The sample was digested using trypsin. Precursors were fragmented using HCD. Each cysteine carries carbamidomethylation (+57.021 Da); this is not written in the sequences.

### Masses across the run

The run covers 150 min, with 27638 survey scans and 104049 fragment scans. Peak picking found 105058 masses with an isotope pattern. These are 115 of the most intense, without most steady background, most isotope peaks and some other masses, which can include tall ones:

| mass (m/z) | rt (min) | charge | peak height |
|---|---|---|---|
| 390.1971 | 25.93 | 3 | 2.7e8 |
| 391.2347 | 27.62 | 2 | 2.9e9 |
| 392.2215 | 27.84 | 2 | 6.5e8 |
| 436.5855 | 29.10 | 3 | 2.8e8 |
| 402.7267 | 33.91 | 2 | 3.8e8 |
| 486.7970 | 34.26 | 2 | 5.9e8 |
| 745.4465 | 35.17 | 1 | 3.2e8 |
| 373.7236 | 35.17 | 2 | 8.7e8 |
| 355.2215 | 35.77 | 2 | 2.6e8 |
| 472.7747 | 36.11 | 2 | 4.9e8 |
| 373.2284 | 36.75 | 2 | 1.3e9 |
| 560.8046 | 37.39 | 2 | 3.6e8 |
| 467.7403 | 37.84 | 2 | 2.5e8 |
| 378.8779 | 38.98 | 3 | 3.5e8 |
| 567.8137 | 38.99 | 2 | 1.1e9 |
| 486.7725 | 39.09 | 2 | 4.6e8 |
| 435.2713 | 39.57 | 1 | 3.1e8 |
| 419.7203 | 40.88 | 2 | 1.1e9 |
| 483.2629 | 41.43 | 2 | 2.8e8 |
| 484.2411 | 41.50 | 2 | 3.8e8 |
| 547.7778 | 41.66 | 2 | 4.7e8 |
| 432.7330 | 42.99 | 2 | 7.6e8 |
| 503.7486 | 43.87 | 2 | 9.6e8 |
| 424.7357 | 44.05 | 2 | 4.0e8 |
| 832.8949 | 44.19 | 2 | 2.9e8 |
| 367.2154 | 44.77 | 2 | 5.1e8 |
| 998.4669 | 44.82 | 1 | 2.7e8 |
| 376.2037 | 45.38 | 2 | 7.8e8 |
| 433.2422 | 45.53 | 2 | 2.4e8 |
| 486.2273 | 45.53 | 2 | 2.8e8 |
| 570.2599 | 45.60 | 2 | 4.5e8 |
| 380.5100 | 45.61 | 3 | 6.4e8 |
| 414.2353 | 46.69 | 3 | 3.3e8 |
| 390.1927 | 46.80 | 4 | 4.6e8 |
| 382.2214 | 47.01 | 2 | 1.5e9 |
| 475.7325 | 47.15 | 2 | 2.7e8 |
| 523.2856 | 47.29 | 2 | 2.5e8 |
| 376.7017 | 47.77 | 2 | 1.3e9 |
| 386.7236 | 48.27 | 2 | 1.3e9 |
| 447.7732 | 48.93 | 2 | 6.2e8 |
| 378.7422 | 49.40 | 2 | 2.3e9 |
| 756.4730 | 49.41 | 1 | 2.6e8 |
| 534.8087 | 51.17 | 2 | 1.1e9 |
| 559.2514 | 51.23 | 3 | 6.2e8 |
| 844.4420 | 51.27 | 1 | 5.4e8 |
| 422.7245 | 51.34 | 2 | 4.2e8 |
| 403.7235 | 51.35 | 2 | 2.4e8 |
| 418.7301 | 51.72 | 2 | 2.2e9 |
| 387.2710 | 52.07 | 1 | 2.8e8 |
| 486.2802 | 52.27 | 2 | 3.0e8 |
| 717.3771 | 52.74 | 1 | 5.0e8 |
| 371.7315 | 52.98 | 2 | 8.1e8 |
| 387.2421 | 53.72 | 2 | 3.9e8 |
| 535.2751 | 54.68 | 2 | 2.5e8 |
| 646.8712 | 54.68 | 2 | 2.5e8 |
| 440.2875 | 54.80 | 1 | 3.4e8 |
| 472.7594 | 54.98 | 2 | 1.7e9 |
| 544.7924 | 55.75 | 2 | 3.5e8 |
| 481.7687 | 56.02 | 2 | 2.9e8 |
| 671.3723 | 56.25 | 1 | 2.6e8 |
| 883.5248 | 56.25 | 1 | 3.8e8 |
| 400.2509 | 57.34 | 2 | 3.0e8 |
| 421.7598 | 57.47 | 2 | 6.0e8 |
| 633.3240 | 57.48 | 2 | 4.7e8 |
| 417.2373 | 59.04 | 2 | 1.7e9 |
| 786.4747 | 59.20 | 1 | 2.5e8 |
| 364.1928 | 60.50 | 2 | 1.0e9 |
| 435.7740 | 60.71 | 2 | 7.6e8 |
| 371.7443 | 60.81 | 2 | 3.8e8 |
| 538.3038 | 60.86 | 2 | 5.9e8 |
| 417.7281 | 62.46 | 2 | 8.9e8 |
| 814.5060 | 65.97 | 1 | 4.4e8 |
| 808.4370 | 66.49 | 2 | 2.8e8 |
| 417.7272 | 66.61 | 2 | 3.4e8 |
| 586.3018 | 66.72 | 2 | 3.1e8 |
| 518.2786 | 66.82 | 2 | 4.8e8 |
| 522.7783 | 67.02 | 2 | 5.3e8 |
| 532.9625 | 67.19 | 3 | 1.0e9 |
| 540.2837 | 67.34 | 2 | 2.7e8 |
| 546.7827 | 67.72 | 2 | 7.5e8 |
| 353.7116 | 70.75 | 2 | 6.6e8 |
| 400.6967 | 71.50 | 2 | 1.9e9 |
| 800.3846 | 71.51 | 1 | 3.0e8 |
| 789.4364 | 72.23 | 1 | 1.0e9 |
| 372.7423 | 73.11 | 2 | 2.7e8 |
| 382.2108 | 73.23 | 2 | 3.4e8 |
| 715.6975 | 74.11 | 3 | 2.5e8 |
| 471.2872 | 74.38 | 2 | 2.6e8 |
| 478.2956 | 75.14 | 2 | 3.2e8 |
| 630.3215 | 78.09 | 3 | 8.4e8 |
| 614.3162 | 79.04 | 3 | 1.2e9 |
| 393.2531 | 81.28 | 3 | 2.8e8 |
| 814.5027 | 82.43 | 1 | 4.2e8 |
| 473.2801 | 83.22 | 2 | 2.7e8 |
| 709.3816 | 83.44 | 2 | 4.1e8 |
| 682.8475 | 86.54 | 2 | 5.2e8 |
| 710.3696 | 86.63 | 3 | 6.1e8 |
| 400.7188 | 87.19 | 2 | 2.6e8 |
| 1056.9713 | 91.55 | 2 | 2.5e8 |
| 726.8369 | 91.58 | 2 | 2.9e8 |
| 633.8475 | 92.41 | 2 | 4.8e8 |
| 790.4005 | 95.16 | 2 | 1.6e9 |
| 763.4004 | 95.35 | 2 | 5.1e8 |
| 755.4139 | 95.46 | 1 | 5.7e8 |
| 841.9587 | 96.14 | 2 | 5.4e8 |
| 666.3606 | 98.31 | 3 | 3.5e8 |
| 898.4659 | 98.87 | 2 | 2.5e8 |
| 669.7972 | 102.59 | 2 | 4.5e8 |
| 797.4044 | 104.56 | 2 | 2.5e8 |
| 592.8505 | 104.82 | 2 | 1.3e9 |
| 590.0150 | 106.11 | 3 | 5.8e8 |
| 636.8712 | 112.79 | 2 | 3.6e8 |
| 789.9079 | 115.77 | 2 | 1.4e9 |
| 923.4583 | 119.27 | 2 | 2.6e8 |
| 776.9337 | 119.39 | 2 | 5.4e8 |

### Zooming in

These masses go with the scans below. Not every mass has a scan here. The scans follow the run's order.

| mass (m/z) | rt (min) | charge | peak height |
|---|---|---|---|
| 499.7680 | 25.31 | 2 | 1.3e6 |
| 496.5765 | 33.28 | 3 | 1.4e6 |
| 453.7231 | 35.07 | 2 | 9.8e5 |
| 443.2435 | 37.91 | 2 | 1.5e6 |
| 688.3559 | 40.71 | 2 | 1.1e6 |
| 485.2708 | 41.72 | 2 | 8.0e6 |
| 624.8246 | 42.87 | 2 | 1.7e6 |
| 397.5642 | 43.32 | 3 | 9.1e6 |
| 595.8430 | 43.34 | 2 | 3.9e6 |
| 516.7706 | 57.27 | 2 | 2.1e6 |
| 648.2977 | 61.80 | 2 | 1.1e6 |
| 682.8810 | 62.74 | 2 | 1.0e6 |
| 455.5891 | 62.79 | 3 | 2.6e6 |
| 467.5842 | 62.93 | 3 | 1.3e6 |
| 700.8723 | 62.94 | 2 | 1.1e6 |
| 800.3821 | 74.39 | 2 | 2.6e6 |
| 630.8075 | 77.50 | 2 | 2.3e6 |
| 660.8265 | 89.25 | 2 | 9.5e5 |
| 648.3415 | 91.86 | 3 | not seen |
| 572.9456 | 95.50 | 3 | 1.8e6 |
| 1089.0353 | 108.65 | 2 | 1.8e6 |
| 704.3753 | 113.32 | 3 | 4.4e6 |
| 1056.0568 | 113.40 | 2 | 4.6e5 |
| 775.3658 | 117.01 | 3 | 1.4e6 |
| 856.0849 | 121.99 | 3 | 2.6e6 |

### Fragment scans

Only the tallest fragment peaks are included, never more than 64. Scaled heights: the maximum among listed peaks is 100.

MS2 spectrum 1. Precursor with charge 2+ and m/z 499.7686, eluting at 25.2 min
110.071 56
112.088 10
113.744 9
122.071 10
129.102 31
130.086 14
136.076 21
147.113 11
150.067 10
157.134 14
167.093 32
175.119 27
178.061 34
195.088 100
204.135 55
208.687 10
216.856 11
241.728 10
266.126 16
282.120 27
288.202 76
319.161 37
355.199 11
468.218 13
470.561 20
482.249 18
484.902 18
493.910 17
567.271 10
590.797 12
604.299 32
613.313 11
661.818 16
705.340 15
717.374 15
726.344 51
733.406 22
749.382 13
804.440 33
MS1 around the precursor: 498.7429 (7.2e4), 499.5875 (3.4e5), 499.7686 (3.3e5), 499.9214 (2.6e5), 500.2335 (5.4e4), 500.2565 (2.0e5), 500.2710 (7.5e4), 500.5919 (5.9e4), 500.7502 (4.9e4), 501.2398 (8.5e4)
Fragment annotation: 147.113 [y1 +K]; 204.135 [y2 +G]; 319.161 [y3 +D]; 733.406 [y7]; 804.440 [y8 +A]; 195.088 [b2 +GH]; 266.126 [b3 +A]; 468.218 [b5 +TT]; 129.102 [y1-H2O]; 130.086 [y1-NH3]; 167.093 [a2]; 110.071 [imm. H]
Match: GHATTVIDGK
Confidence: near certain

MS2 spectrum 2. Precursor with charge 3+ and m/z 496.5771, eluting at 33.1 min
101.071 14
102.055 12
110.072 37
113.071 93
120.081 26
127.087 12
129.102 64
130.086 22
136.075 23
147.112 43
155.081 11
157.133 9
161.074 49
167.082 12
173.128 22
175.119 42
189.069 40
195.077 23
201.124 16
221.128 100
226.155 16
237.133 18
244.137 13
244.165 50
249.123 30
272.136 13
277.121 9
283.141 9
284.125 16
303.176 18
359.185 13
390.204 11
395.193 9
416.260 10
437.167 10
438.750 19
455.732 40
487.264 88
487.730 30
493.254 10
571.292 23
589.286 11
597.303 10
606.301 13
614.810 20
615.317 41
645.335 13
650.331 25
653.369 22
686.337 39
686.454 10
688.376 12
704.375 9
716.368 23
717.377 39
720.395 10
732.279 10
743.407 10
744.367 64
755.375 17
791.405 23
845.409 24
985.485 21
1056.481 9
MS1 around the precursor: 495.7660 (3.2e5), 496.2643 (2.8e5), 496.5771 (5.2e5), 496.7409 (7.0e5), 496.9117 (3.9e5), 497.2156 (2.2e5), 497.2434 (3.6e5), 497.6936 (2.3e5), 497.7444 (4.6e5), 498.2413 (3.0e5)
Fragment annotation: 147.112 [y1 +K]; 244.165 [y2 +P]; 589.286 [y5 +SEE]; 686.337 [y6 +P]; 985.485 [y9 +GNK]; 493.254 [y9^2]; 571.292 [y11^2 +GV]; 614.810 [y12^2 +S]; 650.331 [y13^2 +A]; 189.069 [b2 +GM]; 129.102 [y1-H2O]; 130.086 [y1-NH3]; 226.155 [y2-H2O]; 455.732 [y8-H2O^2]; 606.301 [y12-NH3^2]; 161.074 [a2]; 102.055 [imm. E]
Match: GMASGVGNKPSEEPK
Confidence: near certain

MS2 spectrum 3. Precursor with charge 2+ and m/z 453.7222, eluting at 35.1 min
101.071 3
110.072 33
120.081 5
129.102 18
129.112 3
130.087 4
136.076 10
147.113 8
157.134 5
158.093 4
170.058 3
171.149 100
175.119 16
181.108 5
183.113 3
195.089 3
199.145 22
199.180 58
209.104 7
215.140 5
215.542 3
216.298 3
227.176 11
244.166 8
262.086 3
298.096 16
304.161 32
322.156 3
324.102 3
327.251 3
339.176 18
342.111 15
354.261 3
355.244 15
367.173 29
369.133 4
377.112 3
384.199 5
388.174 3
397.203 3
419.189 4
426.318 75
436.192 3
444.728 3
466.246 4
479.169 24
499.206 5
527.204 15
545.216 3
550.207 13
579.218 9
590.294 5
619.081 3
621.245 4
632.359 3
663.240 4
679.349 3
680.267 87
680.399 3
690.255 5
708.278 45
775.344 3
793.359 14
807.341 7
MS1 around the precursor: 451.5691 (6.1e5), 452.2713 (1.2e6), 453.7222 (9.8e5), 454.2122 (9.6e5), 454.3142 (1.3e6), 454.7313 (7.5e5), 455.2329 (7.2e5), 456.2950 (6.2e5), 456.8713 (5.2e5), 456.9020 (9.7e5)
Fragment annotation: 175.119 [y1 +R]; 304.161 [y2 +E]; 419.189 [y3 +D]; 579.218 [y4 +C]; 680.267 [y5 +T]; 793.359 [y6 +I]; 227.176 [b2 +LI]; 158.093 [y1-NH3]; 663.240 [y5-NH3]; 775.344 [y6-H2O]; 388.174 [y6-H2O^2]; 199.180 [a2]; 377.112 [int. TCD]; 129.112 [imm. R]
Match: LITCDER
Confidence: near certain

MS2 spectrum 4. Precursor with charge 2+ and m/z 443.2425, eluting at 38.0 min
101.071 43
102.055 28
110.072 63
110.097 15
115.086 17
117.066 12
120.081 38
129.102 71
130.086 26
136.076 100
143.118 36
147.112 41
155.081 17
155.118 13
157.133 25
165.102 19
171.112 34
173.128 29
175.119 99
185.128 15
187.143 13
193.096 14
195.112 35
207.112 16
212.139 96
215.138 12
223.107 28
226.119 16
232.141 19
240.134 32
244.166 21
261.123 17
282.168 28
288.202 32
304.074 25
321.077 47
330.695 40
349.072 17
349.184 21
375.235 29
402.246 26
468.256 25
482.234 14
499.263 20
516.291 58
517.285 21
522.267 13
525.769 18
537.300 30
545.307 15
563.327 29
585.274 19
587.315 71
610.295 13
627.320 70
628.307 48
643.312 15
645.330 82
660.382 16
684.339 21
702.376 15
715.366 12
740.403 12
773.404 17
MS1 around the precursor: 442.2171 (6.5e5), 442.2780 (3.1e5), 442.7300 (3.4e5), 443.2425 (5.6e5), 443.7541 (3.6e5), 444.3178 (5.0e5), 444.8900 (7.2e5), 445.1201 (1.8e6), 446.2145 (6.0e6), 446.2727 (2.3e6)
Fragment annotation: 175.119 [y1 +R]; 288.202 [y2 +L]; 375.235 [y3 +S]; 587.315 [y5 +PD]; 715.366 [y6 +Q]; 171.112 [b2 +VA]; 349.184 [y6-H2O^2]; 143.118 [a2]; 101.071 [imm. Q]
Match: VAQPDSLR
Confidence: near certain

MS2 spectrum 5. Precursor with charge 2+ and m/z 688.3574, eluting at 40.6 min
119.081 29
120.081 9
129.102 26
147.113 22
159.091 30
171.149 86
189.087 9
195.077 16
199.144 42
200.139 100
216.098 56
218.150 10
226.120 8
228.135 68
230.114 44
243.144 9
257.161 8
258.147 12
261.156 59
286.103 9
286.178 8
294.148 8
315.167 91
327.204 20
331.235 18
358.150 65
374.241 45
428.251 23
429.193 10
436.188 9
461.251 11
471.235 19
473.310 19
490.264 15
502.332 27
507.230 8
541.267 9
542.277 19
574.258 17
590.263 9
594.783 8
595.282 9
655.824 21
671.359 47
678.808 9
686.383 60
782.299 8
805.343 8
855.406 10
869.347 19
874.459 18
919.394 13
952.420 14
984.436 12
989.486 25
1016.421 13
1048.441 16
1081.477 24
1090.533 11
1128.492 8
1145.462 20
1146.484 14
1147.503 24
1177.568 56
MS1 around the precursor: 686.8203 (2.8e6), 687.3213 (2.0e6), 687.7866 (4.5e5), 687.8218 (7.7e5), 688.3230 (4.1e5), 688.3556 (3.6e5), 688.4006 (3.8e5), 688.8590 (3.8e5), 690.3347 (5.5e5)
Fragment annotation: 147.113 [y1 +K]; 490.264 [y4 +TNQ]; 686.383 [y6 +PV]; 874.459 [y8 +ST]; 989.486 [y9 +D]; 1090.533 [y10 +T]; 1177.568 [y11 +S]; 199.144 [b2 +VV]; 286.178 [b3 +S]; 129.102 [y1-H2O]; 257.161 [y2-H2O]; 258.147 [y2-NH3]; 171.149 [a2]; 315.167 [int. VTN]
Match: VVSTDSTPVTNQK
Confidence: near certain

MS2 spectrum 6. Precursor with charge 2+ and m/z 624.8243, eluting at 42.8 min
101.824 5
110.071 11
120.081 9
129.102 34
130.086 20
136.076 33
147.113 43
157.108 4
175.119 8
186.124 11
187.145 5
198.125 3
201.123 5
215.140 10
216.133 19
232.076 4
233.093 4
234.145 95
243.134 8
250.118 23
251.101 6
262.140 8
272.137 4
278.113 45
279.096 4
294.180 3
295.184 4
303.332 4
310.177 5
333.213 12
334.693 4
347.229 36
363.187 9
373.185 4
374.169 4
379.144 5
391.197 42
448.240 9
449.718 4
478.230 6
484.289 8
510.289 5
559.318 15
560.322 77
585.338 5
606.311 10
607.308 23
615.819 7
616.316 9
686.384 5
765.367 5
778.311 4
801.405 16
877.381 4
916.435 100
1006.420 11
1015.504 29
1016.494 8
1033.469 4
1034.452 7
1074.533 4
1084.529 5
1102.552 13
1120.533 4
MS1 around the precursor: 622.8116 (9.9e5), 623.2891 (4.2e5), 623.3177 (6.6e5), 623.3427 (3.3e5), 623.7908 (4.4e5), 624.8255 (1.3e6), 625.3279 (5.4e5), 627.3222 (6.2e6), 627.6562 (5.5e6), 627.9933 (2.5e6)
Fragment annotation: 147.113 [y1 +K]; 234.145 [y2 +S]; 333.213 [y3 +V]; 448.240 [y4 +D]; 765.367 [y7 +TTD]; 272.137 [b2 +RD]; 484.289 [b4 +VL]; 585.338 [b5 +T]; 686.384 [b6 +T]; 801.405 [b7 +D]; 916.435 [b8 +D]; 1015.504 [b9 +V]; 129.102 [y1-H2O]; 130.086 [y1-NH3]; 216.133 [y2-H2O]; 1074.533 [y10-H2O]; 334.693 [b6-H2O^2]; 449.718 [b8-H2O^2]; 1084.529 [b10-H2O]; 615.819 [precursor-H2O^2]; 616.316 [precursor-NH3^2]; 187.145 [int. LT-CO]; 215.140 [int. LT]
Match: RDVLTTDDVSK
Confidence: near certain

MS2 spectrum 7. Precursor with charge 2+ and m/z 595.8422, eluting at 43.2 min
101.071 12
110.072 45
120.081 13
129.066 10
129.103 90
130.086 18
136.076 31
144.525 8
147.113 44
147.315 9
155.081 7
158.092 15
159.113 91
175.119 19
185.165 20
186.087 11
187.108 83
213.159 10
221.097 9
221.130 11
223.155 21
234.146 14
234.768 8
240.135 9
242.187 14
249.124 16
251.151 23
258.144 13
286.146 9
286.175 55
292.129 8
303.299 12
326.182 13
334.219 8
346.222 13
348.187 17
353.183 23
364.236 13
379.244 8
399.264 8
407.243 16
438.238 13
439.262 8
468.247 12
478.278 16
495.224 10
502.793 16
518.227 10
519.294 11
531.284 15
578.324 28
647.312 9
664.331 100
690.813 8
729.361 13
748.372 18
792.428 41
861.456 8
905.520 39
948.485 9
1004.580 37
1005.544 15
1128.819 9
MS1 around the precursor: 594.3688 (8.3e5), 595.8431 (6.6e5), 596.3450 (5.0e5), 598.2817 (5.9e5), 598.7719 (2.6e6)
Fragment annotation: 147.113 [y1 +K]; 438.238 [y3 +YQ]; 664.331 [y5 +PE]; 792.428 [y6 +K]; 905.520 [y7 +I]; 1004.580 [y8 +V]; 502.793 [y8^2]; 187.108 [b2 +SV]; 286.175 [b3 +V]; 399.264 [b4 +I]; 129.103 [y1-H2O]; 130.086 [y1-NH3]; 258.144 [y2-NH3]; 647.312 [y5-NH3]; 159.113 [a2]; 185.165 [int. VI-CO]; 213.159 [int. VI]; 242.187 [int. IK]; 292.129 [int. YQ]; 518.227 [int. PEYQ]; 101.071 [imm. Q]; 136.076 [imm. Y]
Match: SVVIKPEYQK
Confidence: near certain

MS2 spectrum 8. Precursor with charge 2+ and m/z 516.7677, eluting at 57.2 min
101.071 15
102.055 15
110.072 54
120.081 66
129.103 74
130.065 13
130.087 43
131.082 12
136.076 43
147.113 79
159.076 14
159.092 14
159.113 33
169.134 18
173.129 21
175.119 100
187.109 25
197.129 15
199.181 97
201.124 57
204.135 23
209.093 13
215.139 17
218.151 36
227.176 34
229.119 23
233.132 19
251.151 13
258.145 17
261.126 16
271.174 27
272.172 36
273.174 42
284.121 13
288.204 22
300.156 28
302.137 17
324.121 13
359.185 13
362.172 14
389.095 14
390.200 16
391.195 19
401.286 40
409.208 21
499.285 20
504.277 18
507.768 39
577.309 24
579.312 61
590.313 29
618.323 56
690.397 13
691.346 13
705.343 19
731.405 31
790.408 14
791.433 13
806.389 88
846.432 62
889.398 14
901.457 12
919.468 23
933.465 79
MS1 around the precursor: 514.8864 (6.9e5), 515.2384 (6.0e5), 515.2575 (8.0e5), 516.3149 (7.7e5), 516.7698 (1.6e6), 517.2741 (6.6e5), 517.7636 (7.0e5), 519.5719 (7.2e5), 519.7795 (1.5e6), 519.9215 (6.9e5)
Fragment annotation: 175.119 [y1 +R]; 391.195 [y3 +TD]; 504.277 [y4 +L]; 618.323 [y5 +N]; 731.405 [y6 +L]; 846.432 [y7 +D]; 933.465 [y8 +S]; 187.109 [b2 +VS]; 302.137 [b3 +D]; 284.121 [b3-H2O]; 159.113 [a2]; 507.768 [precursor-H2O^2]
Match: VSDLNLTDR
Confidence: near certain

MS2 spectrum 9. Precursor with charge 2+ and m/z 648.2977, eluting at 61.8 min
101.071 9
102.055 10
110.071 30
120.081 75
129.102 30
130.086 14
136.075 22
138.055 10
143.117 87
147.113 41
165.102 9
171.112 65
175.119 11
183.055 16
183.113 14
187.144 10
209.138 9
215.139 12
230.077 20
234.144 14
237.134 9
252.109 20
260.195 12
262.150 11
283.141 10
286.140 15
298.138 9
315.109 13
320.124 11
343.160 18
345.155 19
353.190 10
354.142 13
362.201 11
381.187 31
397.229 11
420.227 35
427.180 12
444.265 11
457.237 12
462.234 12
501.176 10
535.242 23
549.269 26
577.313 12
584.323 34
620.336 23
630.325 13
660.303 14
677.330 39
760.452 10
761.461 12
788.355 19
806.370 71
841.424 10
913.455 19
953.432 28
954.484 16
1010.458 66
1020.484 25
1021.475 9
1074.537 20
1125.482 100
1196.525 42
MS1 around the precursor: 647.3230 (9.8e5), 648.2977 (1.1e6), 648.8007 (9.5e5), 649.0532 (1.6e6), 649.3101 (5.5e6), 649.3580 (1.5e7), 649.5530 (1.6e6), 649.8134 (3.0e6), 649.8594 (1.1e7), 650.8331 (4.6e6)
Fragment annotation: 147.113 [y1 +K]; 260.195 [y2 +L]; 420.227 [y3 +C]; 549.269 [y4 +E]; 677.330 [y5 +Q]; 806.370 [y6 +E]; 953.432 [y7 +F]; 1010.458 [y8 +G]; 1125.482 [y9 +D]; 1196.525 [y10 +A]; 171.112 [b2 +VA]; 286.140 [b3 +D]; 343.160 [b4 +G]; 129.102 [y1-H2O]; 130.086 [y1-NH3]; 660.303 [y5-NH3]; 788.355 [y6-H2O]; 143.117 [a2]; 320.124 [int. DGF]; 101.071 [imm. Q]; 102.055 [imm. E]; 120.081 [imm. F]
Match: VADGFEQECLK
Confidence: near certain

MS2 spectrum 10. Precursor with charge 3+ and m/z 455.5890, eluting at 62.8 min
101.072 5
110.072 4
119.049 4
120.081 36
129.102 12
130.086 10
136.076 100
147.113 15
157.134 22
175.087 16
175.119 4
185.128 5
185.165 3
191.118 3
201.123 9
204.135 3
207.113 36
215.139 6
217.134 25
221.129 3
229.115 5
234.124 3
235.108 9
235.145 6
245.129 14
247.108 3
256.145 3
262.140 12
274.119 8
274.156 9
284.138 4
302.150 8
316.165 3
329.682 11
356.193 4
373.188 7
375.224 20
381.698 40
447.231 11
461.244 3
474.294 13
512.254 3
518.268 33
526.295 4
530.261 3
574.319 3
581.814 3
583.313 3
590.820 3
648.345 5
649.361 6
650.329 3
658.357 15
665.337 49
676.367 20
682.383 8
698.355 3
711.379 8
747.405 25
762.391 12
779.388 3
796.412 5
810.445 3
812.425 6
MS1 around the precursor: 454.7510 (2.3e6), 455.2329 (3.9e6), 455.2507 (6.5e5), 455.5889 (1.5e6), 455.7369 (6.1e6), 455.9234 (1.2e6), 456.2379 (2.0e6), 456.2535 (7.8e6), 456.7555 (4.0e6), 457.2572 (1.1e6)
Fragment annotation: 147.113 [y1 +K]; 204.135 [y2 +G]; 574.319 [y5 +EIQ]; 711.379 [y6 +H]; 356.193 [y6^2]; 810.445 [y7 +V]; 526.295 [y9^2 +LQ]; 590.820 [y10^2 +E]; 185.128 [b2 +AL]; 129.102 [y1-H2O]; 130.086 [y1-NH3]; 461.244 [y8-NH3^2]; 581.814 [y10-H2O^2]; 157.134 [a2]; 101.072 [imm. Q]; 110.072 [imm. H]
Match: ALELQVHEIQGK
Confidence: very likely

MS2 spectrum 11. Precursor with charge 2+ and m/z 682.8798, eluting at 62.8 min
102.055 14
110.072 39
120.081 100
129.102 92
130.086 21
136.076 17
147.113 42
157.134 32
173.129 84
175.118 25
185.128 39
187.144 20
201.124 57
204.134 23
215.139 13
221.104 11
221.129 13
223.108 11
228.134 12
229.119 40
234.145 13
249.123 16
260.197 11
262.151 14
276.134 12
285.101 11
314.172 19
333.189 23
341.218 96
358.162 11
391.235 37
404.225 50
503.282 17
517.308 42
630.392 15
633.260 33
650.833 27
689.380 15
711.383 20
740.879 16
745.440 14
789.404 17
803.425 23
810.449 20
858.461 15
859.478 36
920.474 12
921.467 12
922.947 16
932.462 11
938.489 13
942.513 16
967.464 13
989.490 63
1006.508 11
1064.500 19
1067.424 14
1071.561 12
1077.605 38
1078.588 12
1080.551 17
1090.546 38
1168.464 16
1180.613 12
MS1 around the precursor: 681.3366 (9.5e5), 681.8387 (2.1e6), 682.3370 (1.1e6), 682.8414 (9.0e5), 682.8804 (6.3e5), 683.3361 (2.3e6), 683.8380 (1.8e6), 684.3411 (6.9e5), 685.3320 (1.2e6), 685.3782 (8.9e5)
The same neutral mass as scan 10, at another charge and at about the same time. Recurring here: scan 10's b2, y1, y2, y6 and y7.
Fragment annotation: 147.113 [y1 +K]; 204.134 [y2 +G]; 711.383 [y6]; 810.449 [y7 +V]; 1180.613 [y10 +ELQ]; 185.128 [b2 +AL]; 314.172 [b3 +E]; 920.474 [b8]; 129.102 [y1-H2O]; 130.086 [y1-NH3]; 921.467 [y8-NH3]; 157.134 [a2]; 102.055 [imm. E]; 110.072 [imm. H]
Match: ALELQVHEIQGK
Confidence: near certain

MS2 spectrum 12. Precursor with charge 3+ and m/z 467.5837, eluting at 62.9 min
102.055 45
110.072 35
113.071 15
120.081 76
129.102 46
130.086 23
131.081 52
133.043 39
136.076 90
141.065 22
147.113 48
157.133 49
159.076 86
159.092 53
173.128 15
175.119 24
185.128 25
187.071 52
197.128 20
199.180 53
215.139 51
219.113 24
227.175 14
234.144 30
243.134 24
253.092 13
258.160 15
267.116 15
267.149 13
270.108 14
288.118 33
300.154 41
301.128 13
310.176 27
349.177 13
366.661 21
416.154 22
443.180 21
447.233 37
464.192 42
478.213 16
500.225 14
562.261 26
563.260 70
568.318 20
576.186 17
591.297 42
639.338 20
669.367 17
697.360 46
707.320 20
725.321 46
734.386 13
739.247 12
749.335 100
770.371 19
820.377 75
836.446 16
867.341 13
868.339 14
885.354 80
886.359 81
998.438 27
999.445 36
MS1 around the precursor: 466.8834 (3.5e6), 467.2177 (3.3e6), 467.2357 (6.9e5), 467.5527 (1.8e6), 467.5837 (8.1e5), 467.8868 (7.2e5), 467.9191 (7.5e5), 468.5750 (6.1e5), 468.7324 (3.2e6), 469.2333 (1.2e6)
Fragment annotation: 147.113 [y1 +K]; 234.144 [y2 +S]; 478.213 [y4 +ED]; 591.297 [y5 +L]; 568.318 [b5]; 697.360 [b6 +E]; 129.102 [y1-H2O]; 130.086 [y1-NH3]; 669.367 [a6]; 102.055 [imm. E]
Match: SRPLNEILEDSK
Confidence: very likely

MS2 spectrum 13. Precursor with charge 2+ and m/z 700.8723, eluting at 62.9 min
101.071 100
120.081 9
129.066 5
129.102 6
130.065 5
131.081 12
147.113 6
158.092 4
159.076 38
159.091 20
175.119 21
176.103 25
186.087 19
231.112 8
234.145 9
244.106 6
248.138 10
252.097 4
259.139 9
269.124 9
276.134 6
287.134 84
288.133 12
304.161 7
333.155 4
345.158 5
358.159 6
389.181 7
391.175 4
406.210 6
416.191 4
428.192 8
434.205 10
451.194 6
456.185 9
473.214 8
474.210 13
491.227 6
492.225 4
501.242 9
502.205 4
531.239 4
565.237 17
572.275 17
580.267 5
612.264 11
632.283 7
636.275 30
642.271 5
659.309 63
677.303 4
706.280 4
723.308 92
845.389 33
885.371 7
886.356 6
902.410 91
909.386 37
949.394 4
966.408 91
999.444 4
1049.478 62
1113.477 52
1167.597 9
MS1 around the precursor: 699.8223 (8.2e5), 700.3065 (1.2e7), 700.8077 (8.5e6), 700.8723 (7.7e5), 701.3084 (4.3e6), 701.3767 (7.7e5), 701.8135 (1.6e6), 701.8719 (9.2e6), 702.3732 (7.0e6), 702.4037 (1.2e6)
Fragment annotation: 147.113 [y1 +K]; 234.145 [y2 +S]; 1167.597 [b10]; 129.102 [y1-H2O]
Match: SRPLNEILEDSK
Confidence: toss-up

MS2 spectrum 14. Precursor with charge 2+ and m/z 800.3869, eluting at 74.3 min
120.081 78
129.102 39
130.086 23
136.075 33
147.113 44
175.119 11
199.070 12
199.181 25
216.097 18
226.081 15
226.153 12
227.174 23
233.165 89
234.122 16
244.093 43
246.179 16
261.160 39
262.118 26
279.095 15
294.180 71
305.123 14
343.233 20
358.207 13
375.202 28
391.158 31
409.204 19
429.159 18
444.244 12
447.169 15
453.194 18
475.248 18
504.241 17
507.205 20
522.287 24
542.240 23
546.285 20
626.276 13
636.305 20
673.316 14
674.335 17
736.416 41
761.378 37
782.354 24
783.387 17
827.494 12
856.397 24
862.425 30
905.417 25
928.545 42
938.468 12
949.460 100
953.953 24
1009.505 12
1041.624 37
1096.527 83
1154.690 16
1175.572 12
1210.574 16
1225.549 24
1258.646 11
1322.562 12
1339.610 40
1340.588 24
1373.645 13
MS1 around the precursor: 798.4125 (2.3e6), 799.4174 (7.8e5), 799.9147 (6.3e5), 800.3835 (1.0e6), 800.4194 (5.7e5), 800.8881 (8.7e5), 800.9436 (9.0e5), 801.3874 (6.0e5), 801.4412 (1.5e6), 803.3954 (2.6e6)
Fragment annotation: 147.113 [y1 +K]; 246.179 [y2 +V]; 475.248 [y4 +ND]; 546.285 [y5 +A]; 674.335 [y6 +Q]; 761.378 [y7 +S]; 862.425 [y8 +T]; 949.460 [y9 +S]; 1096.527 [y10 +F]; 1225.549 [y11 +E]; 1339.610 [y12 +N]; 261.160 [b2 +IF]; 375.202 [b3 +N]; 504.241 [b4 +E]; 129.102 [y1-H2O]; 130.086 [y1-NH3]; 1322.562 [y12-NH3]; 233.165 [a2]; 216.097 [int. SQ]; 226.081 [int. NE-H2O]; 234.122 [int. FN-CO]; 244.093 [int. NE]; 262.118 [int. FN]; 391.158 [int. FNE]; 120.081 [imm. F]
Match: IFNEFSTSQANDVK
Confidence: near certain

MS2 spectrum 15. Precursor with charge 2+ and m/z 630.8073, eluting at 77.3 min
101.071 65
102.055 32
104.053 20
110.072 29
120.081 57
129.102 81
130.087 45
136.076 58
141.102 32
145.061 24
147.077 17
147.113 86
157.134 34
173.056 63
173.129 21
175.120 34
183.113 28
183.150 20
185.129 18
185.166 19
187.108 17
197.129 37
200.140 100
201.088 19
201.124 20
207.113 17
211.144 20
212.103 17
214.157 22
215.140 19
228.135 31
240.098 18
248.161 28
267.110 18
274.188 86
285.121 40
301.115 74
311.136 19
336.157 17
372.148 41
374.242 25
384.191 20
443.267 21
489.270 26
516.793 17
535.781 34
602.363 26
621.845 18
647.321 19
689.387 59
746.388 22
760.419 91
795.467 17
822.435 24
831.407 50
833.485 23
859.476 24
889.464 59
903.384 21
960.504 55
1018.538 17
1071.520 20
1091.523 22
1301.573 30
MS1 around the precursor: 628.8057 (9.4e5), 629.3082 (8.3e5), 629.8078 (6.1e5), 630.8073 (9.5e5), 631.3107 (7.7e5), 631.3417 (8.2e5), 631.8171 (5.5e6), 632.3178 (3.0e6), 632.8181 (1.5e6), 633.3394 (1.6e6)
Fragment annotation: 147.113 [y1 +K]; 374.242 [y3 +NL]; 489.270 [y4 +D]; 602.363 [y5 +I]; 689.387 [y6 +S]; 760.419 [y7 +A]; 889.464 [y8 +E]; 960.504 [y9 +A]; 173.056 [b1 +[Carbamyl]-E]; 301.115 [b2 +Q]; 372.148 [b3 +A]; 129.102 [y1-H2O]; 130.087 [y1-NH3]; 1071.520 [y10-NH3]; 535.781 [y10-H2O^2]; 145.061 [a1]; 101.071 [imm. Q]; 102.055 [imm. E]
Match: [Carbamyl]-EQAEASIDNLK
Confidence: very likely

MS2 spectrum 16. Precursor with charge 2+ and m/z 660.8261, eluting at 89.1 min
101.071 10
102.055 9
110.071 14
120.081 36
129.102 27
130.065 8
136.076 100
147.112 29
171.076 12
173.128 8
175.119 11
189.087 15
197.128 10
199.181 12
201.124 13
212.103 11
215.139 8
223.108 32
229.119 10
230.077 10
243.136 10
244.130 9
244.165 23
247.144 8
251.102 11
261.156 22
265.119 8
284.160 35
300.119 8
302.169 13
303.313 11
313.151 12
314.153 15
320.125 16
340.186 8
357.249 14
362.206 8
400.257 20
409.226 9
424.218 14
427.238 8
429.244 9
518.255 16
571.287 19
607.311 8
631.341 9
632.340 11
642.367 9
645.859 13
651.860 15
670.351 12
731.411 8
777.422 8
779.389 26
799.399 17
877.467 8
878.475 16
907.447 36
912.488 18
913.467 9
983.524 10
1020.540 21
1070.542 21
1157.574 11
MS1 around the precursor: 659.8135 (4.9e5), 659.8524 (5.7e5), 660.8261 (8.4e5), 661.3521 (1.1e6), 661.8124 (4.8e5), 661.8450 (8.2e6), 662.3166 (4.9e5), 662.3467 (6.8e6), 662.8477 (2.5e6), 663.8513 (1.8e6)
Fragment annotation: 147.112 [y1 +K]; 261.156 [y2 +N]; 424.218 [y3 +Y]; 571.287 [y4 +F]; 670.351 [y5 +V]; 799.399 [y6 +E]; 912.488 [y7 +L]; 983.524 [y8 +A]; 1070.542 [y9 +S]; 1157.574 [y10 +S]; 251.102 [b2 +YS]; 129.102 [y1-H2O]; 244.130 [y2-NH3]; 320.125 [b3-H2O]; 223.108 [a2]; 102.055 [imm. E]; 120.081 [imm. F]; 136.076 [imm. Y]
Match: YSSALEVFYNK
Confidence: near certain

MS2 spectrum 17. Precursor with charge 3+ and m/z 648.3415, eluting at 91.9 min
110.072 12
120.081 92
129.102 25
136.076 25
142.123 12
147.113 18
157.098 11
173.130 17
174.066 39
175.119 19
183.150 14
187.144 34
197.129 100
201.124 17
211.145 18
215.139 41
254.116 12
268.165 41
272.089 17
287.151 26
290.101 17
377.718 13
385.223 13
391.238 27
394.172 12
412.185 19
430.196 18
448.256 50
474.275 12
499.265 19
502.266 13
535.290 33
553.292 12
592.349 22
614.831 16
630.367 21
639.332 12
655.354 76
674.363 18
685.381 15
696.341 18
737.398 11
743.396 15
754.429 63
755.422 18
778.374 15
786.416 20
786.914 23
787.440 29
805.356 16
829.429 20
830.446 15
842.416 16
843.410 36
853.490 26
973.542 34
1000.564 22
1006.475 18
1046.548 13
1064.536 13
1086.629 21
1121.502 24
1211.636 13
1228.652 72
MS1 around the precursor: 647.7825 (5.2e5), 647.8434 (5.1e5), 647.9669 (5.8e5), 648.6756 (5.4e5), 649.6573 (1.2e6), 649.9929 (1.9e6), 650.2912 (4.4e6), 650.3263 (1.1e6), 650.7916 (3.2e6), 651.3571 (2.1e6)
Fragment annotation: 147.113 [y1 +K]; 385.223 [y3 +HT]; 499.265 [y4 +N]; 655.354 [y6 +GV]; 754.429 [y7 +V]; 377.718 [y7^2]; 853.490 [y8 +V]; 1000.564 [y9 +F]; 1228.652 [y11 +PM]; 614.831 [y11^2]; 829.429 [y16^2]; 215.139 [b2 +IT]; 129.102 [y1-H2O]; 737.398 [y7-NH3]; 1211.636 [y11-NH3]; 197.129 [b2-H2O]; 268.165 [b3-H2O]; 187.144 [a2]; 157.098 [int. VG]; 430.196 [int. PSSSA]; 110.072 [imm. H]; 120.081 [imm. F]
Match: ITAPSSSAPMFVVGVNHTK
Confidence: near certain

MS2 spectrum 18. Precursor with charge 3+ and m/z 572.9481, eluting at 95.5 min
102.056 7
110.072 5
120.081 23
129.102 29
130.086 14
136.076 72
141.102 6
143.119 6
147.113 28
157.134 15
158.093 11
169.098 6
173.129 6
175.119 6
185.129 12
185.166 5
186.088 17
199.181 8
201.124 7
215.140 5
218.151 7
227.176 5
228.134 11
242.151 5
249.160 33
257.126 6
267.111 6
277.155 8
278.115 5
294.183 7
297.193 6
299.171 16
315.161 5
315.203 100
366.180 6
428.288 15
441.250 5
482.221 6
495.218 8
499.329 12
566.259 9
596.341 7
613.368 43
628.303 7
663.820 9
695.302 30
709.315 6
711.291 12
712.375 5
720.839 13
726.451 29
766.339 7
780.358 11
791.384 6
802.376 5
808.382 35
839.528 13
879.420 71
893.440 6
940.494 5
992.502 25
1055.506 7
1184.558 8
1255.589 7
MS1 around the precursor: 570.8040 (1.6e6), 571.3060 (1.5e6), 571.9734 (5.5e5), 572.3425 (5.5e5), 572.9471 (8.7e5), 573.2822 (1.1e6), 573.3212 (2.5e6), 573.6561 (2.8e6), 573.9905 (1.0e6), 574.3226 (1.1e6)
Fragment annotation: 147.113 [y1 +K]; 294.183 [y2 +F]; 441.250 [y3 +F]; 712.375 [y5 +RD]; 940.494 [y7 +LD]; 1055.506 [y8 +D]; 1184.558 [y9 +E]; 1255.589 [y10 +A]; 628.303 [y10^2]; 663.820 [y11^2 +A]; 720.839 [y12^2 +N]; 802.376 [y13^2 +Y]; 277.155 [b2 +LY]; 129.102 [y1-H2O]; 130.086 [y1-NH3]; 249.160 [a2]; 257.126 [int. NAA]; 102.056 [imm. E]; 120.081 [imm. F]; 136.076 [imm. Y]
Match: LYNAAEDLDRDFFK
Confidence: near certain

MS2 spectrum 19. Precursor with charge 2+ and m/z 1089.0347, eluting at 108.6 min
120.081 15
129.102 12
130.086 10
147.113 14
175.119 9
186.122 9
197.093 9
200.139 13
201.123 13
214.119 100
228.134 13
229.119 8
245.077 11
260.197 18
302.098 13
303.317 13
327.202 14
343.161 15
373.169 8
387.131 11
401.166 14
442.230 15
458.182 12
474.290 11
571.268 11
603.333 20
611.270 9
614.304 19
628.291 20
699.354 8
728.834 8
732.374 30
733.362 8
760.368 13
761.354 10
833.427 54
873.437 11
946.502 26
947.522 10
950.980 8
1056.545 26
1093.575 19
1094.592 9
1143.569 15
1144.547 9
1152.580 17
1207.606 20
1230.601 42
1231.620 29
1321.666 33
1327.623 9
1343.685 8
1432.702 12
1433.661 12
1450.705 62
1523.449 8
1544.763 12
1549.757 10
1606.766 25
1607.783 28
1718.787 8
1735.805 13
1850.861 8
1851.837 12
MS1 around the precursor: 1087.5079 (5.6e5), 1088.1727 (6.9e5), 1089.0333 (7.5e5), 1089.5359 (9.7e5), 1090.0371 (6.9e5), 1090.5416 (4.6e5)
Fragment annotation: 147.113 [y1 +K]; 260.197 [y2 +I]; 474.290 [y4 +DV]; 603.333 [y5 +E]; 732.374 [y6 +E]; 833.427 [y7 +T]; 946.502 [y8 +I]; 1093.575 [y9 +F]; 1207.606 [y10 +N]; 1321.666 [y11 +N]; 1450.705 [y12 +E]; 1549.757 [y13 +V]; 1606.766 [y14 +G]; 1735.805 [y15 +E]; 1850.861 [y16 +D]; 214.119 [b2 +VN]; 327.202 [b3 +I]; 442.230 [b4 +D]; 571.268 [b5 +E]; 628.291 [b6 +G]; 129.102 [y1-H2O]; 130.086 [y1-NH3]; 1432.702 [y12-H2O]; 1433.661 [y12-NH3]; 1718.787 [y15-NH3]; 197.093 [b2-NH3]; 611.270 [b6-NH3]; 1327.623 [b12-NH3]; 186.122 [a2]; 200.139 [int. NI-CO]; 201.123 [int. ID-CO]; 228.134 [int. NI]; 229.119 [int. ID]; 245.077 [int. DE]; 302.098 [int. DEG]; 343.161 [int. NID]; 401.166 [int. DEGV]; 120.081 [imm. F]; 1607.783 [y14 13C]
Match: VNIDEGVENNFITEEDVIK
Confidence: near certain

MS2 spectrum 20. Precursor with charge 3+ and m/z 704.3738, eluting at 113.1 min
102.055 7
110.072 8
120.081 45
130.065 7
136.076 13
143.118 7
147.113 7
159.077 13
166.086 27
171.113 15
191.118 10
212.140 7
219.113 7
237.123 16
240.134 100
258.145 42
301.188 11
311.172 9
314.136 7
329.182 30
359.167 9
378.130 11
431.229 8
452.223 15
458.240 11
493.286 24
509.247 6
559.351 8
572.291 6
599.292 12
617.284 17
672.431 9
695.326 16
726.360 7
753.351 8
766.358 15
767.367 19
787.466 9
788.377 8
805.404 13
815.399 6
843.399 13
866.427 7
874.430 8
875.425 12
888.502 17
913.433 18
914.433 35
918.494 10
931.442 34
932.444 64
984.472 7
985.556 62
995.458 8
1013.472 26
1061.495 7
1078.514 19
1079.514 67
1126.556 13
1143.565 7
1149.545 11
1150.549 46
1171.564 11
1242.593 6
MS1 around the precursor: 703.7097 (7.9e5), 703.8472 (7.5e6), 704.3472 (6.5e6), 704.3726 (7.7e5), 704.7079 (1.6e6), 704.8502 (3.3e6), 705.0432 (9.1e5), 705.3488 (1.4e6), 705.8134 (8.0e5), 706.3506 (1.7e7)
Fragment annotation: 147.113 [y1 +K]; 559.351 [y5]; 672.431 [y6 +L]; 787.466 [y7 +D]; 888.502 [y8 +T]; 985.556 [y9 +P]; 493.286 [y9^2]; 1013.472 [b9]; 1126.556 [b10 +L]; 805.404 [b15^2]; 766.358 [b7-NH3]; 866.427 [b8-H2O]; 995.458 [b9-H2O]; 314.136 [int. PTD]; 102.055 [imm. E]; 110.072 [imm. H]; 136.076 [imm. Y]
Match: YPHNGLTTELPTDLGELLK
Confidence: very likely

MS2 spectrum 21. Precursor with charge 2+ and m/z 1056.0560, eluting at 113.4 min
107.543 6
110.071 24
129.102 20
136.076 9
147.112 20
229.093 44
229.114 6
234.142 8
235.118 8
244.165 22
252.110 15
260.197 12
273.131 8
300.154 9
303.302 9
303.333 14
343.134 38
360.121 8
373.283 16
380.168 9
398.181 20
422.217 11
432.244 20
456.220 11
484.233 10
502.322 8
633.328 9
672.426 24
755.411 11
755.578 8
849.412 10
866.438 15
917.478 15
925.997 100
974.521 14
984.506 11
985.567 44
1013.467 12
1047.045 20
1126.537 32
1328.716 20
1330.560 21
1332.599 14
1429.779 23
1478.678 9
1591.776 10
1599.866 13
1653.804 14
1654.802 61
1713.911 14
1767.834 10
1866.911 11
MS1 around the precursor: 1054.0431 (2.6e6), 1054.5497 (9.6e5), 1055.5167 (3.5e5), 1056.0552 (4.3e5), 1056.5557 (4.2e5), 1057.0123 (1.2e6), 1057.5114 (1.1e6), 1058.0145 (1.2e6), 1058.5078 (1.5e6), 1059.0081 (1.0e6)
Same neutral mass as scan 20, in a different charge state and at about the same time. Recurring here: scan 20's b9, b10, y1, y6 and y9.
Fragment annotation: 147.112 [y1 +K]; 260.197 [y2 +L]; 373.283 [y3 +L]; 502.322 [y4 +E]; 672.426 [y6 +LG]; 985.567 [y9 +PTD]; 1328.716 [y12 +TEL]; 1429.779 [y13 +T]; 1599.866 [y15 +GL]; 1713.911 [y16 +N]; 925.997 [y17^2 +H]; 974.521 [y18^2 +P]; 398.181 [b3 +YPH]; 1013.467 [b9]; 1126.537 [b10 +L]; 129.102 [y1-H2O]; 917.478 [y17-NH3^2]; 380.168 [b3-H2O]; 1591.776 [b15-H2O]; 1047.045 [precursor-H2O^2]; 235.118 [int. PH]; 252.110 [int. HN]; 300.154 [int. LGE]; 110.071 [imm. H]; 136.076 [imm. Y]
Match: YPHNGLTTELPTDLGELLK
Confidence: near certain

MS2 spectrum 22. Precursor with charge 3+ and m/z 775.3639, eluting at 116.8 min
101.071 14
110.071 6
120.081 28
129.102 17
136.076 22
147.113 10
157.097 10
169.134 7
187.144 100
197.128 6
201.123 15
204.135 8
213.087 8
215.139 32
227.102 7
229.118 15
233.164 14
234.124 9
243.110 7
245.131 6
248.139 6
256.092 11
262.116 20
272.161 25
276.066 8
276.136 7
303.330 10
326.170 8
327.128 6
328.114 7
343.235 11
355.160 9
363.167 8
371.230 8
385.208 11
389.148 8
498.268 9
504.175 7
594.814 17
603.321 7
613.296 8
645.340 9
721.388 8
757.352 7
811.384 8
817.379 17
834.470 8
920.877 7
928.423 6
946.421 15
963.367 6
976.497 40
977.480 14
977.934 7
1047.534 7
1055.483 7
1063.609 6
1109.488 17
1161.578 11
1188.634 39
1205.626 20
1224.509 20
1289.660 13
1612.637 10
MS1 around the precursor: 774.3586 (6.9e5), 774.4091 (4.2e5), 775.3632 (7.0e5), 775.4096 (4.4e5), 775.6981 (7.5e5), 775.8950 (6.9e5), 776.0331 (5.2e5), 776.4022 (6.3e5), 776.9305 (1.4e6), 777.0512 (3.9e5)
Fragment annotation: 147.113 [y1 +K]; 498.268 [y4 +HVD]; 613.296 [y5 +D]; 817.379 [y7 +GF]; 946.421 [y8 +E]; 1109.488 [y9 +Y]; 1224.509 [y10 +D]; 1612.637 [y13 +DCL]; 920.877 [y15^2 +DI]; 1055.483 [y18^2 +GVI]; 215.139 [b2 +TL]; 272.161 [b3 +G]; 371.230 [b4 +V]; 129.102 [y1-H2O]; 928.423 [y8-H2O]; 197.128 [b2-H2O]; 187.144 [a2]; 343.235 [a4]; 157.097 [int. GV]; 201.123 [int. ID-CO]; 229.118 [int. ID]; 276.066 [int. DC]; 385.208 [int. GVID]; 389.148 [int. IDC]; 504.175 [int. DIDC]; 110.071 [imm. H]; 120.081 [imm. F]; 136.076 [imm. Y]
Match: TLGVIDIDCLDYEGFDHVDK
Confidence: near certain

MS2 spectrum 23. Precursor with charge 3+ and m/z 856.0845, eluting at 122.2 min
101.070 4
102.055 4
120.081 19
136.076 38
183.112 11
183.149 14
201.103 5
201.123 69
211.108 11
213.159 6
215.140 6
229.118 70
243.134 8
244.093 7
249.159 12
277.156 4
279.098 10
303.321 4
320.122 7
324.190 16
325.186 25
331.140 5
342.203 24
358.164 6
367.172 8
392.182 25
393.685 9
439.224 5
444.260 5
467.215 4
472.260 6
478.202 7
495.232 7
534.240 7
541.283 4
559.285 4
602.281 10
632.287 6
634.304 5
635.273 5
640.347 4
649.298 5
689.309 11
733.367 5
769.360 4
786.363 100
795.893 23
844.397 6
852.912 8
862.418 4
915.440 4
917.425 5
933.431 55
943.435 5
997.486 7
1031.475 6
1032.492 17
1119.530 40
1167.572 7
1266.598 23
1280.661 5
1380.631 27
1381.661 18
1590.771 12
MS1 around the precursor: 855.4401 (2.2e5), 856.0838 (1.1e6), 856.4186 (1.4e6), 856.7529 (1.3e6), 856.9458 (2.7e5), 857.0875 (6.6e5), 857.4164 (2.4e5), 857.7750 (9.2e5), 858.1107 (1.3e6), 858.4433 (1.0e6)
Fragment annotation: 367.172 [y4]; 495.232 [y5 +Q]; 632.287 [y6 +H]; 689.309 [y7 +G]; 786.363 [y8 +P]; 393.685 [y8^2]; 933.431 [y9 +F]; 467.215 [y9^2]; 1032.492 [y10 +V]; 1119.530 [y11 +S]; 1266.598 [y12 +F]; 1380.631 [y13 +N]; 1590.771 [y15 +PI]; 795.893 [y15^2]; 852.912 [y16^2 +N]; 917.425 [y17^2 +E]; 229.118 [b2 +EV]; 342.203 [b3 +L]; 733.367 [b6 +YDL]; 862.418 [b7 +E]; 478.202 [y5-NH3]; 211.108 [b2-H2O]; 324.190 [b3-H2O]; 602.281 [b5-H2O]; 844.397 [b7-H2O]; 102.055 [a1]; 201.123 [a2]; 213.159 [int. VL]; 215.140 [int. LE-CO]; 243.134 [int. LE]; 244.093 [int. EN]; 249.159 [int. LY-CO]; 277.156 [int. LY]; 279.098 [int. YD]; 325.186 [int. NPI]; 392.182 [int. LYD]; 534.240 [int. PGHQGG]; 559.285 [int. PINFS]; 101.070 [imm. Q]; 120.081 [imm. F]; 136.076 [imm. Y]
Match: EVLYDLENPINFSVFPGHQGGPH
Confidence: near certain

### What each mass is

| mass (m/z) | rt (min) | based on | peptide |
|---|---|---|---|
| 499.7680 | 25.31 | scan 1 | GHATTVIDGK |
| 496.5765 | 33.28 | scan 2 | GMASGVGNKPSEEPK |
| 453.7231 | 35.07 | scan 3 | LITCDER |
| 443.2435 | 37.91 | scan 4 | VAQPDSLR |
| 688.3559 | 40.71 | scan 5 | VVSTDSTPVTNQK |
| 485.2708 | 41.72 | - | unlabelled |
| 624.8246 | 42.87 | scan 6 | RDVLTTDDVSK |
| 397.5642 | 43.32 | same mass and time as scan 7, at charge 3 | SVVIKPEYQK |
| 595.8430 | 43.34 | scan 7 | SVVIKPEYQK |
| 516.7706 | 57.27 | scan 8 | VSDLNLTDR |
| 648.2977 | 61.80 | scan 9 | VADGFEQECLK |
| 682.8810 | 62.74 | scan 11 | ALELQVHEIQGK |
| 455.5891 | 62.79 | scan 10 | ALELQVHEIQGK |
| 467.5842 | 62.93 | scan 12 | SRPLNEILEDSK |
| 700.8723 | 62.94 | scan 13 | SRPLNEILEDSK (only a guess) |
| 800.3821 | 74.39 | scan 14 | IFNEFSTSQANDVK |
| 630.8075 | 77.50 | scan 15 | [Carbamyl]-EQAEASIDNLK |
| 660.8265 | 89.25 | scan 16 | YSSALEVFYNK |
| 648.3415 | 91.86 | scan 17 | ITAPSSSAPMFVVGVNHTK |
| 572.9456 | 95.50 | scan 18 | LYNAAEDLDRDFFK |
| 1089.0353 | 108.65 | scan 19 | VNIDEGVENNFITEEDVIK |
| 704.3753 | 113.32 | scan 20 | YPHNGLTTELPTDLGELLK |
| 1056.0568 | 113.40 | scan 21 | YPHNGLTTELPTDLGELLK |
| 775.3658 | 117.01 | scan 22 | TLGVIDIDCLDYEGFDHVDK |
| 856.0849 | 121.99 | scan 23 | EVLYDLENPINFSVFPGHQGGPH |